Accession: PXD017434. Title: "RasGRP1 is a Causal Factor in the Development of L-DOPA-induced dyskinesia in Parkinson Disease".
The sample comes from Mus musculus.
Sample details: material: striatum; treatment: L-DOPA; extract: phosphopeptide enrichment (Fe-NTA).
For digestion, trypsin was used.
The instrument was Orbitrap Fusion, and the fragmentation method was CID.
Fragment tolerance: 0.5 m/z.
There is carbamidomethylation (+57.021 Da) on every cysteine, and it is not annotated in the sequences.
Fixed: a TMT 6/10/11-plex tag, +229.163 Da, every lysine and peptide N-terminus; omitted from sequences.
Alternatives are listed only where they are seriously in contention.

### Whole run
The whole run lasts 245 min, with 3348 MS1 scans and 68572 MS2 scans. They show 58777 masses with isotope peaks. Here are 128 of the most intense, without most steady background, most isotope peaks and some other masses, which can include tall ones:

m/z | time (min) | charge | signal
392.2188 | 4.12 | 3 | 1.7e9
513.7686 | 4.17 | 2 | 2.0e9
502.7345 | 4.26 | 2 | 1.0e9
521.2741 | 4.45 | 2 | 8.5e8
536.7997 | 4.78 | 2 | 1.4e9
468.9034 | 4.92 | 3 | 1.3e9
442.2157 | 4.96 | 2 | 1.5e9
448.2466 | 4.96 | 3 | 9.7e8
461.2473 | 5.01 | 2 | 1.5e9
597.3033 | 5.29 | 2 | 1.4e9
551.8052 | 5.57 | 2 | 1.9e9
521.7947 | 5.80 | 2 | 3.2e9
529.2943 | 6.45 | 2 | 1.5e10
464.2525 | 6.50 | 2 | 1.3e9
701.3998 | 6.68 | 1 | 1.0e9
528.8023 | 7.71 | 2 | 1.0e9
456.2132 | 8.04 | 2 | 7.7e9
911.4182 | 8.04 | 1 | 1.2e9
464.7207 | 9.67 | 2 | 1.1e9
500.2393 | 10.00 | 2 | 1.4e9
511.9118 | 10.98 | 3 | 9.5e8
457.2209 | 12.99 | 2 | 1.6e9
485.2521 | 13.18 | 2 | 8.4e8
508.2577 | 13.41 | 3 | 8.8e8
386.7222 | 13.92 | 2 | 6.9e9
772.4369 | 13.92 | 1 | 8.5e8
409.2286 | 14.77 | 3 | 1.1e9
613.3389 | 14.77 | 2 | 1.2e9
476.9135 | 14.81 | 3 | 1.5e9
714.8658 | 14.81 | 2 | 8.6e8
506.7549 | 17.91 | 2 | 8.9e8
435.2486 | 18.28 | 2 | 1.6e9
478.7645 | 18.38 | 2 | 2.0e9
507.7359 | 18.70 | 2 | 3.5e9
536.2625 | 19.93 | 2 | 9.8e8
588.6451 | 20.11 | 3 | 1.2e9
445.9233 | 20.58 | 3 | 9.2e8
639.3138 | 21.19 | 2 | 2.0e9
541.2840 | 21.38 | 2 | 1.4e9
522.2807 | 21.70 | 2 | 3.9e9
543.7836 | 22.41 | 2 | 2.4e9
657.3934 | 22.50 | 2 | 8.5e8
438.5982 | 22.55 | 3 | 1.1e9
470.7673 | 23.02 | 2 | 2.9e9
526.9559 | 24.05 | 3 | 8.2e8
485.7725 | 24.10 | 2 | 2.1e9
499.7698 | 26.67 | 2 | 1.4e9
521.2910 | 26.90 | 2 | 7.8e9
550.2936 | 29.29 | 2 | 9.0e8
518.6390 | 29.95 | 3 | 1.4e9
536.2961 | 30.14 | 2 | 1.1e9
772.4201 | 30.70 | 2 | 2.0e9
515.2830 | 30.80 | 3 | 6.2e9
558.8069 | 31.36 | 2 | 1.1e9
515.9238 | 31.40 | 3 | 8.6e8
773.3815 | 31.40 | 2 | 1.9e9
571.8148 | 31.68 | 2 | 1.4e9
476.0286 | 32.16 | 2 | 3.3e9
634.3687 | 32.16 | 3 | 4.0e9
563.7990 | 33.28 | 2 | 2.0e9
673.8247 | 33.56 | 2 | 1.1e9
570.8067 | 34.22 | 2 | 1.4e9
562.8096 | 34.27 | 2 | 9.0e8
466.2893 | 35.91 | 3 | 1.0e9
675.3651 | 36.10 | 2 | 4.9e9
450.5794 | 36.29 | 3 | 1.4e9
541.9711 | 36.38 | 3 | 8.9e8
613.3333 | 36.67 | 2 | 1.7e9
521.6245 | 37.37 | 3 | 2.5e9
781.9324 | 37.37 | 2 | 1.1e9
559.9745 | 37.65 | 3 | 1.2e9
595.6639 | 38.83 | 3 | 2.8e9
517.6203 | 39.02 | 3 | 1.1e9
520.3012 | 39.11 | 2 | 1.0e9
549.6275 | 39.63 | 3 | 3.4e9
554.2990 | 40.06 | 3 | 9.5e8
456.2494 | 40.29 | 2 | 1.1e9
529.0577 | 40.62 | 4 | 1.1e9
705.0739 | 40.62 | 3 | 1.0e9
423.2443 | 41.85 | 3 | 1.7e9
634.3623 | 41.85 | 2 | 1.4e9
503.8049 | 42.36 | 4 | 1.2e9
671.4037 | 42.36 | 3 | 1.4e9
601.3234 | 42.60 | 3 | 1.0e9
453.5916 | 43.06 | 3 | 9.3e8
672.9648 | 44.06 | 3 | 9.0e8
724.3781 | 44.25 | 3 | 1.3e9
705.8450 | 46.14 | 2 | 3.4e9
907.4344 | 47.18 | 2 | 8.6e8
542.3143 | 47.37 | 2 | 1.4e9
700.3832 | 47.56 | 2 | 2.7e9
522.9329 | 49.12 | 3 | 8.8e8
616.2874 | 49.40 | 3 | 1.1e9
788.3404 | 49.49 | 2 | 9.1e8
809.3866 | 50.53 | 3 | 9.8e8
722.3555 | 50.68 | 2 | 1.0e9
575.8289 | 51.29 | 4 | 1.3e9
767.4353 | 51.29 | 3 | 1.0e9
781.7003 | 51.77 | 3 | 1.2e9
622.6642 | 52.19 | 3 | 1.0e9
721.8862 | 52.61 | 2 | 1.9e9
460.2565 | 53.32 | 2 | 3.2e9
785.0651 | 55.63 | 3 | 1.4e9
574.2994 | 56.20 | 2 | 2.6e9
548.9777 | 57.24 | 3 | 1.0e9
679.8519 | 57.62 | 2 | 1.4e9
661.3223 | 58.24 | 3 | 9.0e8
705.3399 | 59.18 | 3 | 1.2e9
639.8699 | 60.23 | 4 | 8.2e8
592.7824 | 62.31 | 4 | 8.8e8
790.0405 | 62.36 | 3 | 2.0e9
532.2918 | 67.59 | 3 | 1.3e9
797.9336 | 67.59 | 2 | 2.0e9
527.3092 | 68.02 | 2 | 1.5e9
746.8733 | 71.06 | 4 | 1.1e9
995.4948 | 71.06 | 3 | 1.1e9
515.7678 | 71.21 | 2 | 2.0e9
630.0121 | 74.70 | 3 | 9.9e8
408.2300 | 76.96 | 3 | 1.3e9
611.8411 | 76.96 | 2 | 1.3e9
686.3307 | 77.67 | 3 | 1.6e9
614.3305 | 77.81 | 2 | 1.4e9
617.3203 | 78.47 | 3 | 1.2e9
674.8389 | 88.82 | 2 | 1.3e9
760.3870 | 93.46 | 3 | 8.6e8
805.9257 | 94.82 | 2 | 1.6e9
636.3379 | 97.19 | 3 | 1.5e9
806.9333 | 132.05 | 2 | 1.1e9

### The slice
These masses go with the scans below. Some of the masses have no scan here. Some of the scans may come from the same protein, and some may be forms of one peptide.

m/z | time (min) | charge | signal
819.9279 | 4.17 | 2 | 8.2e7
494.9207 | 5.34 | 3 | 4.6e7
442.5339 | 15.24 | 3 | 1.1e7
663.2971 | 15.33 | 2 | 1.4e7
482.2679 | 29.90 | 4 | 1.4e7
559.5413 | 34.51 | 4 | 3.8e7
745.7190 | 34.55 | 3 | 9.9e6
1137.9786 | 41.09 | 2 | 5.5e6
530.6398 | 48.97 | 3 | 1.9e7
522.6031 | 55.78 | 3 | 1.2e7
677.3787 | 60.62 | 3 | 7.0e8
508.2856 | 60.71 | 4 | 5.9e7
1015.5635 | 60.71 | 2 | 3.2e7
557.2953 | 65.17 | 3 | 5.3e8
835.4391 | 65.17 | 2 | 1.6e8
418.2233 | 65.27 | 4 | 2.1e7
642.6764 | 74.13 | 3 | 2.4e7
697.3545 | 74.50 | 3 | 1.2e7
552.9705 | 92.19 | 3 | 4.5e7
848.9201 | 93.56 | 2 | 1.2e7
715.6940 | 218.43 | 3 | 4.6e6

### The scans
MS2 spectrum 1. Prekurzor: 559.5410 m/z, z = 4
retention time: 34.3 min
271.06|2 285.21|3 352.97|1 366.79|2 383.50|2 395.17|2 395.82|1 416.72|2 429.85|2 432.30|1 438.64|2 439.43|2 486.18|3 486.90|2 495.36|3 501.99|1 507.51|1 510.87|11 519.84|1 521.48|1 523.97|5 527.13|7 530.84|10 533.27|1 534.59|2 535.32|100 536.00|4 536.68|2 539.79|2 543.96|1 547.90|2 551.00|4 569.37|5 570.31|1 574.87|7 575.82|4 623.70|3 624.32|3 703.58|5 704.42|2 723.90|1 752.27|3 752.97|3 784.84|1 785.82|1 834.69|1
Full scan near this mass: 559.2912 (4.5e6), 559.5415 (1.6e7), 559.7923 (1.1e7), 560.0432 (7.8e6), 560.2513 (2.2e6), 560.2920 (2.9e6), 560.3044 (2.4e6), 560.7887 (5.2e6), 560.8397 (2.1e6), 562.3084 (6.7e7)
Ion assignments:
285.21  b3++
366.79  b4++
495.36  b7++
535.32  parent-H3PO4++++
569.37  b3
570.31  b3 iso1
703.58  y11-H3PO4++
Peptide candidates:
* TTHYGSLPQKS(ph)QHGR	fairly confident
* TTHYGS(ph)LPQKSQHGR	doubtful
Positional isomers that this scan does not fully resolve.

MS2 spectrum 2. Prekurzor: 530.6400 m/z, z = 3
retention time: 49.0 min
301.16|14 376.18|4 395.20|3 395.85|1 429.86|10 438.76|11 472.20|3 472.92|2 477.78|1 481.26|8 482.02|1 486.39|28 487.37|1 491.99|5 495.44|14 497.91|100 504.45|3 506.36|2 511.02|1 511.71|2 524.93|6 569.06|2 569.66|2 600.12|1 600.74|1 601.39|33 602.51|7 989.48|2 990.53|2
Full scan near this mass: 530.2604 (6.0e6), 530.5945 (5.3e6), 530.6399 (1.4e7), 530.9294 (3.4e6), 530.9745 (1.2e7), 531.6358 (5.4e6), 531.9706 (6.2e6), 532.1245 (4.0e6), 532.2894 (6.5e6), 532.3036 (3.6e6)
Ion assignments:
301.16  y3++
376.18  y1
395.20  b5++
429.86  y6++ or b6-H2O++
438.76  b6++
486.39  b7-H2O++ or y2-H2O
495.44  b7++
504.45  y2
524.93  parent-H2O+++
601.39  y3
602.51  y3 iso1
989.48  b7
Peptide candidates:
* TTHYGSLPQK	confident

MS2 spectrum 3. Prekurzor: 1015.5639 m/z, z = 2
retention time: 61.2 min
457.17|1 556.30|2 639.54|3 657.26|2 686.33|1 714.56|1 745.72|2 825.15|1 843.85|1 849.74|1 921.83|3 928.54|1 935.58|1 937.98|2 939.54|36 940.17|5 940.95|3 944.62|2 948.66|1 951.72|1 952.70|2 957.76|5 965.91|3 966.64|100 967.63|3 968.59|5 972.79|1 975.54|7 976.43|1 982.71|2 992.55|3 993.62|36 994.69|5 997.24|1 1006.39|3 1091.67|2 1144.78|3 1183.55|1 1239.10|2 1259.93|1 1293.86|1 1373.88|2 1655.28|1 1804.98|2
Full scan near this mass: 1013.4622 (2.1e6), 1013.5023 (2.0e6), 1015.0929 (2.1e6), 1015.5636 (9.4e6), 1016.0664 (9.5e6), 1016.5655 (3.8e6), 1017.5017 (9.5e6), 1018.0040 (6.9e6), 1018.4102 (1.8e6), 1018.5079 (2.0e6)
Ion assignments:
556.30  b3
639.54  b4-H2O
939.54  y7
966.64  parent-H3PO4++
993.62  b7-H3PO4
994.69  b7-H3PO4 iso1
1091.67  b7
Peptide candidates:
* NIVTPRT(ph)PPPSQGK	leaning
* NIVT(ph)PRTPPPSQGK	doubtful
Positional isomers that this scan does not fully resolve.

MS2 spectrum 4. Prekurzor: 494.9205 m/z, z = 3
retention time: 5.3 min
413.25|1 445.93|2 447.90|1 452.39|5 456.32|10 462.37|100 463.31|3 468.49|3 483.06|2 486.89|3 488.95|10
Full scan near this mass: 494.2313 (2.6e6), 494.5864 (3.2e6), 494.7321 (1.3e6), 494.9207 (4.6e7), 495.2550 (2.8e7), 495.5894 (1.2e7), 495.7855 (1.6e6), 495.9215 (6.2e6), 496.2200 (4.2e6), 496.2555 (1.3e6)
Ion assignments:
452.39  b5++
462.37  parent-H3PO4+++
486.89  b6-H3PO4++
488.95  parent-H2O+++
Peptide candidates:
* GSGKDS(ph)HTR	leaning
* GS(ph)GKDSHTR	doubtful
Positional isomers that this scan does not fully resolve.

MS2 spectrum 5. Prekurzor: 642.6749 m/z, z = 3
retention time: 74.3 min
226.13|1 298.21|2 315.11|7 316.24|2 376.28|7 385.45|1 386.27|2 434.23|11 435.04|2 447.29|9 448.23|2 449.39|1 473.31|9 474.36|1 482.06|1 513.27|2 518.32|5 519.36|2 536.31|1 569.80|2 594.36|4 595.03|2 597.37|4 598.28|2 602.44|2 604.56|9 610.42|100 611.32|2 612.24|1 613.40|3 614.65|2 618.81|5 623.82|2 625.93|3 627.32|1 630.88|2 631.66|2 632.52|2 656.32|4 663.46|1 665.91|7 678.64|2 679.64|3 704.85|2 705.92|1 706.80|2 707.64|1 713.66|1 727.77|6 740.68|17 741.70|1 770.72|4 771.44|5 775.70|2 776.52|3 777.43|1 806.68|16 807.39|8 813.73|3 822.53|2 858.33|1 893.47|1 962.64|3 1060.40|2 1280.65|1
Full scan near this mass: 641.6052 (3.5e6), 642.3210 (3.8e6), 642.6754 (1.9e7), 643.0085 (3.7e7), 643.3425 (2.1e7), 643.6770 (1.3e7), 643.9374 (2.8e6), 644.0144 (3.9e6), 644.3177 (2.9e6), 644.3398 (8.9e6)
Ion assignments:
376.28  y1
447.29  y2
448.23  y2 iso1
518.32  y3
519.36  y3 iso1
610.42  parent-H3PO4+++
740.68  b12++
813.73  y13++
Peptide candidates:
* AVLAQGQS(ph)SEQAAK	tentative
* AVLAQGQSS(ph)EQAAK	tentative
Positional isomers that this scan does not fully resolve.

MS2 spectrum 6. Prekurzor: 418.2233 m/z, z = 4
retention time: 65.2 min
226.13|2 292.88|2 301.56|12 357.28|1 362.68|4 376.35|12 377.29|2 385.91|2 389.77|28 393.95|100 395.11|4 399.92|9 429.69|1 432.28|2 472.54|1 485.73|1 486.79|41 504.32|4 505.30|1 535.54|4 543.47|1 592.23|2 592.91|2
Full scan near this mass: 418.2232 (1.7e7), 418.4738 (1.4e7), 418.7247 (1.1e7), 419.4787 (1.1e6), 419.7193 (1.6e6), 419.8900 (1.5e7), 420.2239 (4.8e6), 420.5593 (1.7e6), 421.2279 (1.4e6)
Relative to scan 2, this peptide measures about 79.97 Da heavier. The peaks in common include scan 2's y1, y2 and y3++.
Ion assignments:
301.56  y3++
376.35  y1
377.29  y1 iso1
393.95  parent-H3PO4++++
504.32  y2
505.30  y2 iso1
Peptide candidates:
* TTHYGS(ph)LPQK	fairly confident
* TTHY(ph)GSLPQK	doubtful
Positional isomers that this scan does not fully resolve.

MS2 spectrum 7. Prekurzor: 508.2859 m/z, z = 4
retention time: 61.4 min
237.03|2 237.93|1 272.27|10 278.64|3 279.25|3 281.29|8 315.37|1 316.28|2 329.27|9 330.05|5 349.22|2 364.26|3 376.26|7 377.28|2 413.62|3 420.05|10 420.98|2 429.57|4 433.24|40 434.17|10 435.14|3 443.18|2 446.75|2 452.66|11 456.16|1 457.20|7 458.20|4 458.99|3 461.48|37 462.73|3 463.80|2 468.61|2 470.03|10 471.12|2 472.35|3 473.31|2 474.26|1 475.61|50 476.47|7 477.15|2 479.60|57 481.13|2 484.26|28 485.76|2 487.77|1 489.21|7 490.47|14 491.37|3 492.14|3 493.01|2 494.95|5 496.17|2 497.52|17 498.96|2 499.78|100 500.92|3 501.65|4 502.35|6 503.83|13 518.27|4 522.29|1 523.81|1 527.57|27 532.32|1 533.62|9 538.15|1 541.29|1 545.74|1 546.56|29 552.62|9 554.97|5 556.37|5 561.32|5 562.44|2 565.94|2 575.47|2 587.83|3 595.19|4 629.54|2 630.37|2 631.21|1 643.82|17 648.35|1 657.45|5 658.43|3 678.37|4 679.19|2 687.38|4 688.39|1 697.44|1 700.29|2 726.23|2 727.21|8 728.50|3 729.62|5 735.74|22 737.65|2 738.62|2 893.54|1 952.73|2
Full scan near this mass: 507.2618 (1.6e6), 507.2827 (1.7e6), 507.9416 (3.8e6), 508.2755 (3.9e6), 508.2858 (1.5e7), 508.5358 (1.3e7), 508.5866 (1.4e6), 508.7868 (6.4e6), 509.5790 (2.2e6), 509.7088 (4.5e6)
Ion assignments:
281.29  y3++
329.27  b4++
376.26  y1
377.28  y1 iso1
433.24  y2
434.17  y2 iso1
457.20  b2
461.48  y7-H2O++
470.03  y7++
484.26  parent-H3PO4++++
497.52  b7-H3PO4++
503.83  parent-H2O++++
546.56  b7++
556.37  b3
561.32  y3
562.44  y3 iso1
643.82  b9++
657.45  b4
687.38  y10++
735.74  b11++
Peptide candidates:
* NIVTPRT(ph)PPPSQGK	fairly confident

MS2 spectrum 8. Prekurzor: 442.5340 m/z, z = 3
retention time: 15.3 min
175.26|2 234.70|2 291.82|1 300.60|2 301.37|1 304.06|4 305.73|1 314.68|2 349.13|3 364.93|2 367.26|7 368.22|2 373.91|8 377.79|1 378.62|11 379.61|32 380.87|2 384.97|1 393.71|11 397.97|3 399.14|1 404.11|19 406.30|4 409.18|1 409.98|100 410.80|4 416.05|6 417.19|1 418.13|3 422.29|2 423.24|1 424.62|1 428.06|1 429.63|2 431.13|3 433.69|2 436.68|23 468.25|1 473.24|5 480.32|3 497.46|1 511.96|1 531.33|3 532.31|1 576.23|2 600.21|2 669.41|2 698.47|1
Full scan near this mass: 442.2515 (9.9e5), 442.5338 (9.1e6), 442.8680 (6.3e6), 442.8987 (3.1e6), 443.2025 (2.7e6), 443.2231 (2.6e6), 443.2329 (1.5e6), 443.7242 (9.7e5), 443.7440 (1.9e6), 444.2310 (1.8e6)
Ion assignments:
175.26  y1
300.60  y5-H3PO4++
304.06  y2
314.68  b3++
349.13  b4-H3PO4++
367.26  b1
368.22  b1 iso1
406.30  b5-H3PO4++
409.98  parent-H3PO4+++
431.13  y7-H3PO4++
436.68  parent-H2O+++
480.32  y7++
531.33  y4
532.31  y4 iso1
Peptide candidates:
* HTCS(ph)NLER	confident

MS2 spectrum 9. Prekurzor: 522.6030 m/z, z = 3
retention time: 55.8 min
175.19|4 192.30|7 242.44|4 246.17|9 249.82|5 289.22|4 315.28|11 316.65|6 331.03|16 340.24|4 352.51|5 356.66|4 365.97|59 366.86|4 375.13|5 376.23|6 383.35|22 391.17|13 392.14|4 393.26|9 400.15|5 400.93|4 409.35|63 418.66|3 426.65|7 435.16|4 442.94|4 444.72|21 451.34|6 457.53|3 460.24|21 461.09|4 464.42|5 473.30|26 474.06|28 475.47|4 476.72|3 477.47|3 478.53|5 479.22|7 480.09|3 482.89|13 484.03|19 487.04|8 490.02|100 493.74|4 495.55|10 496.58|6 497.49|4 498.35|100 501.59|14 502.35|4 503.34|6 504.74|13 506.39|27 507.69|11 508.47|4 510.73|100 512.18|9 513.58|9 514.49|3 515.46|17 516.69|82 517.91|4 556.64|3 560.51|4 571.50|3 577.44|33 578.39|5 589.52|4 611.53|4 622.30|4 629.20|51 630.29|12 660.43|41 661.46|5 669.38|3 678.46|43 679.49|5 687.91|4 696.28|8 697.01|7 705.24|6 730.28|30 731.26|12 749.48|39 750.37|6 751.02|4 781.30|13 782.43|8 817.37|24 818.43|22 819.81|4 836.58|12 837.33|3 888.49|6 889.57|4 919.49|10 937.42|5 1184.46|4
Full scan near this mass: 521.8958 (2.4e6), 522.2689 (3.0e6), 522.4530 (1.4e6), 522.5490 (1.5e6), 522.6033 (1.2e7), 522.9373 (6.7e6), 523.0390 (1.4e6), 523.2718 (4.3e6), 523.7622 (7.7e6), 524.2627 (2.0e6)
Ion assignments:
175.19  y1
246.17  y2
315.28  y5++
365.97  y6++
383.35  y3
393.26  b1
409.35  y7++
444.72  y8++
460.24  b7-H2O++
495.55  y9++
498.35  y4
506.39  b2
516.69  parent-H2O+++
577.44  b3
578.39  b3 iso1
629.20  y5
630.29  y5 iso1
660.43  b4-H2O
661.46  b4-H2O iso1
678.46  b4
679.49  b4 iso1
696.28  b11++
730.28  y6
731.26  y6 iso1
749.48  b5
750.37  b5 iso1
817.37  y7
836.58  b6
888.49  y8
889.57  y8 iso1
Peptide candidates:
* YLATASTMDHAR	confident

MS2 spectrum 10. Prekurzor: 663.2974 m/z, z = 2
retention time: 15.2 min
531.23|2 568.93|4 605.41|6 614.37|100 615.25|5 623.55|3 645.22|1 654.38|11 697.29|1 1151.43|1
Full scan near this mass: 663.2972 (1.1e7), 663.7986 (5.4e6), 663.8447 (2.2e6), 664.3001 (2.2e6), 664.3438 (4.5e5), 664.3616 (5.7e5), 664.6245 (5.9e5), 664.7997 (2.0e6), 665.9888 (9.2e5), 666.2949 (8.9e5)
Ion assignments:
614.37  parent-H3PO4++
654.38  parent-H2O++
697.29  b4-H3PO4
1151.43  b7
Peptide candidates:
* HTCS(ph)NLER	tentative
* HT(ph)CSNLER	doubtful
Positional isomers that this scan does not fully resolve.

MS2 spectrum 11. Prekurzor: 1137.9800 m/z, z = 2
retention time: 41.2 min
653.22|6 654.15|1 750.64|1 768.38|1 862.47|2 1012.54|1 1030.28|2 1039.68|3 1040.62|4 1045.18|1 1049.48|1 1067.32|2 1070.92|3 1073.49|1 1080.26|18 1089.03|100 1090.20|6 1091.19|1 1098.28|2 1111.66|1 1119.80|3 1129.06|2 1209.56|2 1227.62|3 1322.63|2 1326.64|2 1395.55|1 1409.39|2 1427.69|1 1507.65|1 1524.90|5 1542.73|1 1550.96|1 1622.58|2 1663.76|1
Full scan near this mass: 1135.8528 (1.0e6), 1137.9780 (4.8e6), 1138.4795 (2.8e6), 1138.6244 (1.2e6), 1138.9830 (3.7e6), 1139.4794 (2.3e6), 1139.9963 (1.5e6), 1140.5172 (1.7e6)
Ion assignments:
653.22  y6
654.15  y6 iso1
768.38  y7
1089.03  parent-H3PO4++
1129.06  parent-H2O++
1227.62  y12
1524.90  b13-H3PO4
1622.58  b13
Peptide candidates:
* S(ph)QSLHSVGGTEDDSSCGSR	tentative
* SQS(ph)LHSVGGTEDDSSCGSR	doubtful
Positional isomers that this scan does not fully resolve.

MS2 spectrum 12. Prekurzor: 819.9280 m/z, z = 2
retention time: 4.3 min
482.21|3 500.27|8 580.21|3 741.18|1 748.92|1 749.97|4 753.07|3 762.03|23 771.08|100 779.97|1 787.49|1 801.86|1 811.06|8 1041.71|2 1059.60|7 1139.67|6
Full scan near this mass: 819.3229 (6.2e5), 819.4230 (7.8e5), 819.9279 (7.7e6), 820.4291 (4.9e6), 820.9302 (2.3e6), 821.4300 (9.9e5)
Ion assignments:
482.21  y4-H3PO4
580.21  y4
771.08  parent-H3PO4++
811.06  parent-H2O++
1041.71  b6-H2O
1059.60  b6
Peptide candidates:
* RGSGKDS(ph)HTR	doubtful
* RGS(ph)GKDSHTR	doubtful
* RGSGKDSHT(ph)R	doubtful
Positional isomers that this scan does not fully resolve.

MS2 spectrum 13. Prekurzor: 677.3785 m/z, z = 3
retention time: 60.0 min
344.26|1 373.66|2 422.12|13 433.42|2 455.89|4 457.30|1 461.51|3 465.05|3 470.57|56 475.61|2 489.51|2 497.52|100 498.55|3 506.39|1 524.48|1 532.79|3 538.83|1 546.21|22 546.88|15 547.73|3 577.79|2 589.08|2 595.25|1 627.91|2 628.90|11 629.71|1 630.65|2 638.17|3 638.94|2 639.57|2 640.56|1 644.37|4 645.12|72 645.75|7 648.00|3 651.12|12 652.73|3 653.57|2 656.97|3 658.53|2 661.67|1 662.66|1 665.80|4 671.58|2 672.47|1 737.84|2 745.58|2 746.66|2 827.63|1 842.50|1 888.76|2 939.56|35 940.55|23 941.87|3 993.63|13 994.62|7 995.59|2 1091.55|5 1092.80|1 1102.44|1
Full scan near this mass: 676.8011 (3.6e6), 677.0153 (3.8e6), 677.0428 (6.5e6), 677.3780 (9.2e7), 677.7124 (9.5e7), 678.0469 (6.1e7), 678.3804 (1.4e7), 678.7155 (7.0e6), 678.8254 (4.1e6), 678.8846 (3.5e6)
Ion assignments:
422.12  y6++
455.89  b6++
470.57  y7++
497.52  b7-H3PO4++
546.21  b7++ or b8-H3PO4++
645.12  parent-H3PO4+++
745.58  y5
939.56  y7
940.55  y7 iso1
993.63  b7-H3PO4
994.62  b7-H3PO4 iso1
1091.55  b7
Peptide candidates:
* NIVTPRT(ph)PPPSQGK	fairly confident

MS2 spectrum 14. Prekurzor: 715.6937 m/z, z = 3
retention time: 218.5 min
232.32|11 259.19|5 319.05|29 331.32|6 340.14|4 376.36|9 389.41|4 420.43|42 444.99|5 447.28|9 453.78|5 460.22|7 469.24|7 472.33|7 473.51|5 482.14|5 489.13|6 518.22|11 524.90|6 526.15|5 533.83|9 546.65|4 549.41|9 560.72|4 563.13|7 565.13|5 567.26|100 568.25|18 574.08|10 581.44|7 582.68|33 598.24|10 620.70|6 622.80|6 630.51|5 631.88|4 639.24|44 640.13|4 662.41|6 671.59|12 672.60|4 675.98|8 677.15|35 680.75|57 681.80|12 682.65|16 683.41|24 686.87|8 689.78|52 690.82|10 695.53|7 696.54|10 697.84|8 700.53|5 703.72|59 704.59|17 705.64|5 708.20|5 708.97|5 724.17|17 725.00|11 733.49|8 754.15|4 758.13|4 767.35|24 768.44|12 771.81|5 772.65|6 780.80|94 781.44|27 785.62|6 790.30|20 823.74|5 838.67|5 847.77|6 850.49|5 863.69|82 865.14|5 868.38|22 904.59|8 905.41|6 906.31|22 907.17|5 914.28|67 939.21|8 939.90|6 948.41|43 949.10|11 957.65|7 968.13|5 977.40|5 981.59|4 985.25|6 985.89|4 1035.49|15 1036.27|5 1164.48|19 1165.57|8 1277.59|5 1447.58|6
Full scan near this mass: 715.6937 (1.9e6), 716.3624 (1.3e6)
Ion assignments:
319.05  y3
331.32  b1
518.22  b7++
533.83  b8-H3PO4++
567.26  y5
568.25  y5 iso1
582.68  b8++
598.24  b4-H3PO4
639.24  b9++
662.41  y6-H2O
677.15  y12++
680.75  b10-H2O++
683.41  parent-H3PO4+++
689.78  b10++
733.49  b11++
767.35  y7
768.44  y7 iso1
780.80  b12-H2O++
790.30  b12++
863.69  b13++
865.14  b14-H3PO4++
868.38  y8
906.31  b6
907.17  b6 iso1
914.28  b14++
948.41  b15-H2O++
981.59  y9
985.89  b16++
1035.49  b7
1164.48  b8
1165.57  b8 iso1
1277.59  b9
Peptide candidates:
* TPTS(ph)PLEELTSLFTSGR	leaning
* TPT(ph)SPLEELTSLFTSGR	doubtful
* T(ph)PTSPLEELTSLFTSGR	doubtful
Positional isomers that this scan does not fully resolve.

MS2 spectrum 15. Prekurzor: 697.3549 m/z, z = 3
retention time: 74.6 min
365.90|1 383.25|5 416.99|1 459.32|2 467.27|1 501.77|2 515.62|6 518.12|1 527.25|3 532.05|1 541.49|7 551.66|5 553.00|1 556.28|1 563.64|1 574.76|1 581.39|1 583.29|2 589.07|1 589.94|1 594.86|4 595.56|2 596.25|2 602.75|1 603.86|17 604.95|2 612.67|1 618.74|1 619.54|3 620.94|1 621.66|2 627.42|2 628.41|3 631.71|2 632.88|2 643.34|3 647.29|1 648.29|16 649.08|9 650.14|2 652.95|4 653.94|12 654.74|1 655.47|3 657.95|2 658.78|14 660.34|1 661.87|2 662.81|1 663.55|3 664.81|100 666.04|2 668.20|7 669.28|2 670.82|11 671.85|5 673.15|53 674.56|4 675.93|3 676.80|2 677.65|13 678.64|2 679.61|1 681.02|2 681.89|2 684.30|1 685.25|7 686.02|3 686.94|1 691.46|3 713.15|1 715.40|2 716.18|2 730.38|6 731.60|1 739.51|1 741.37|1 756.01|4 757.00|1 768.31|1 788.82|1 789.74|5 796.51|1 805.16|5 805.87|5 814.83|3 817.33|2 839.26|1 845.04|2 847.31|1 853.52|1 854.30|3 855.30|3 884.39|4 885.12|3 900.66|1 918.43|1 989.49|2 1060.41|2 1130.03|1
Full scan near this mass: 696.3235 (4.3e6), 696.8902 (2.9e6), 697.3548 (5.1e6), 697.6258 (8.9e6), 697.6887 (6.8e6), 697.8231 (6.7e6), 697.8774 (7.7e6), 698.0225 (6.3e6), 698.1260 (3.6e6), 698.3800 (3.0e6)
Ion assignments:
383.25  y3
664.81  parent-H3PO4+++
681.02  b8++
730.38  y6
1060.41  y10
Peptide candidates:
* S(ph)KYLATASTMDHAR	tentative
* SKY(ph)LATASTMDHAR	doubtful
Positional isomers that this scan does not fully resolve.

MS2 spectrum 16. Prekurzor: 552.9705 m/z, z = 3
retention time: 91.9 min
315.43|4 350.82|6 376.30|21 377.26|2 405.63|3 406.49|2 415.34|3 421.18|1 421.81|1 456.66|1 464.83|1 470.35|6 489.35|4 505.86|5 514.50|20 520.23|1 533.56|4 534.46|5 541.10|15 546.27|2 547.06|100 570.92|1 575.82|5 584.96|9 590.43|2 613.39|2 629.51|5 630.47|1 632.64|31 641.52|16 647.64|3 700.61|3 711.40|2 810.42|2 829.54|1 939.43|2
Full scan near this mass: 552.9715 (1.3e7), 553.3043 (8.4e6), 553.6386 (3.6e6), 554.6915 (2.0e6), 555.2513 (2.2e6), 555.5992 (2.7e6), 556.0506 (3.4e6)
Ion assignments:
350.82  y5-H2O++
376.30  y1
377.26  y1 iso1
405.63  b5++
415.34  y6-H2O++
470.35  b6++
489.35  y2
505.86  b7++
514.50  y8-H2O++
534.46  b8++
547.06  parent-H2O+++
575.82  b9-H2O++
584.96  b9++
590.43  y3
613.39  b4-H3PO4
629.51  y4-H2O
630.47  y4-H2O iso1
632.64  b10-H2O++
641.52  b10++
810.42  b5
939.43  b6
Peptide candidates:
* SQS(ph)VVEAGTLK	tentative
* S(ph)QSVVEAGTLK	tentative
Positional isomers that this scan does not fully resolve.

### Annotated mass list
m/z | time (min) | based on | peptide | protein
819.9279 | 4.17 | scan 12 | RGSGKDS(ph)HTR (only a guess) | Mbp, if the peptide is right
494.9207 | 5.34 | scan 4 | GSGKDS(ph)HTR (site uncertain) | Mbp
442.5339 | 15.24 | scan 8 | HTCS(ph)NLER | Clvs1
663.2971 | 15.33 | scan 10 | HTCS(ph)NLER (site uncertain) | Clvs1
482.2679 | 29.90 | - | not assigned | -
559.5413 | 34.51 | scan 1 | TTHYGSLPQKS(ph)QHGR (site uncertain) | Mbp
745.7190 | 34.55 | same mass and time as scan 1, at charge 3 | TTHYGSLPQKS(ph)QHGR (site uncertain) | Mbp
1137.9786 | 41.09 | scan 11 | S(ph)QSLHSVGGTEDDSSCGSR (site uncertain) | Nyap2
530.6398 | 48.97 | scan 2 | TTHYGSLPQK | Mbp
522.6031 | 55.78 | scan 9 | YLATASTMDHAR | Mbp
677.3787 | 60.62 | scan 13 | NIVTPRT(ph)PPPSQGK | Mbp
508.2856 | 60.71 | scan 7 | NIVTPRT(ph)PPPSQGK | Mbp
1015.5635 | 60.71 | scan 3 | NIVTPRT(ph)PPPSQGK (site uncertain) | Mbp
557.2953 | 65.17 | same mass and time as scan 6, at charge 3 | TTHYGS(ph)LPQK (site uncertain) | Mbp
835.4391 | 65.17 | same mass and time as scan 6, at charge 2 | TTHYGS(ph)LPQK (site uncertain) | Mbp
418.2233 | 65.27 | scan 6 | TTHYGS(ph)LPQK (site uncertain) | Mbp
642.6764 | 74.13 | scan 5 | AVLAQGQS(ph)SEQAAK (site uncertain) | Hdac6
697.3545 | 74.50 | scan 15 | S(ph)KYLATASTMDHAR (site uncertain) | Mbp
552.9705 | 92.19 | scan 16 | SQS(ph)VVEAGTLK (site uncertain) | Clvs1
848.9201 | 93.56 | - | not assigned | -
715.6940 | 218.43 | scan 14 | TPTS(ph)PLEELTSLFTSGR (site uncertain) | Nyap2

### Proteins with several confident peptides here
- Scans 1, 2, 3, 4, 6, 7, 9, 13 and 15: 6 peptides of Myelin basic protein (Mbp, P04370). These scans cover residues 144-157, 187-210 and 223-236 of its 250 residues. Scan 12 may belong here too.
- Scans 8, 10 and 16: 2 peptides of Clavesin-1 (Clvs1, Q9D4C9). These scans cover residues 310-317 and 327-337 of its 354 residues.
- Scans 11 and 14: 2 peptides of Neuronal tyrosine-phosphorylated phosphoinositide-3-kinase adapter 2 (Nyap2, Q8BM65). These scans cover residues 118-136 and 535-551 of its 682 residues.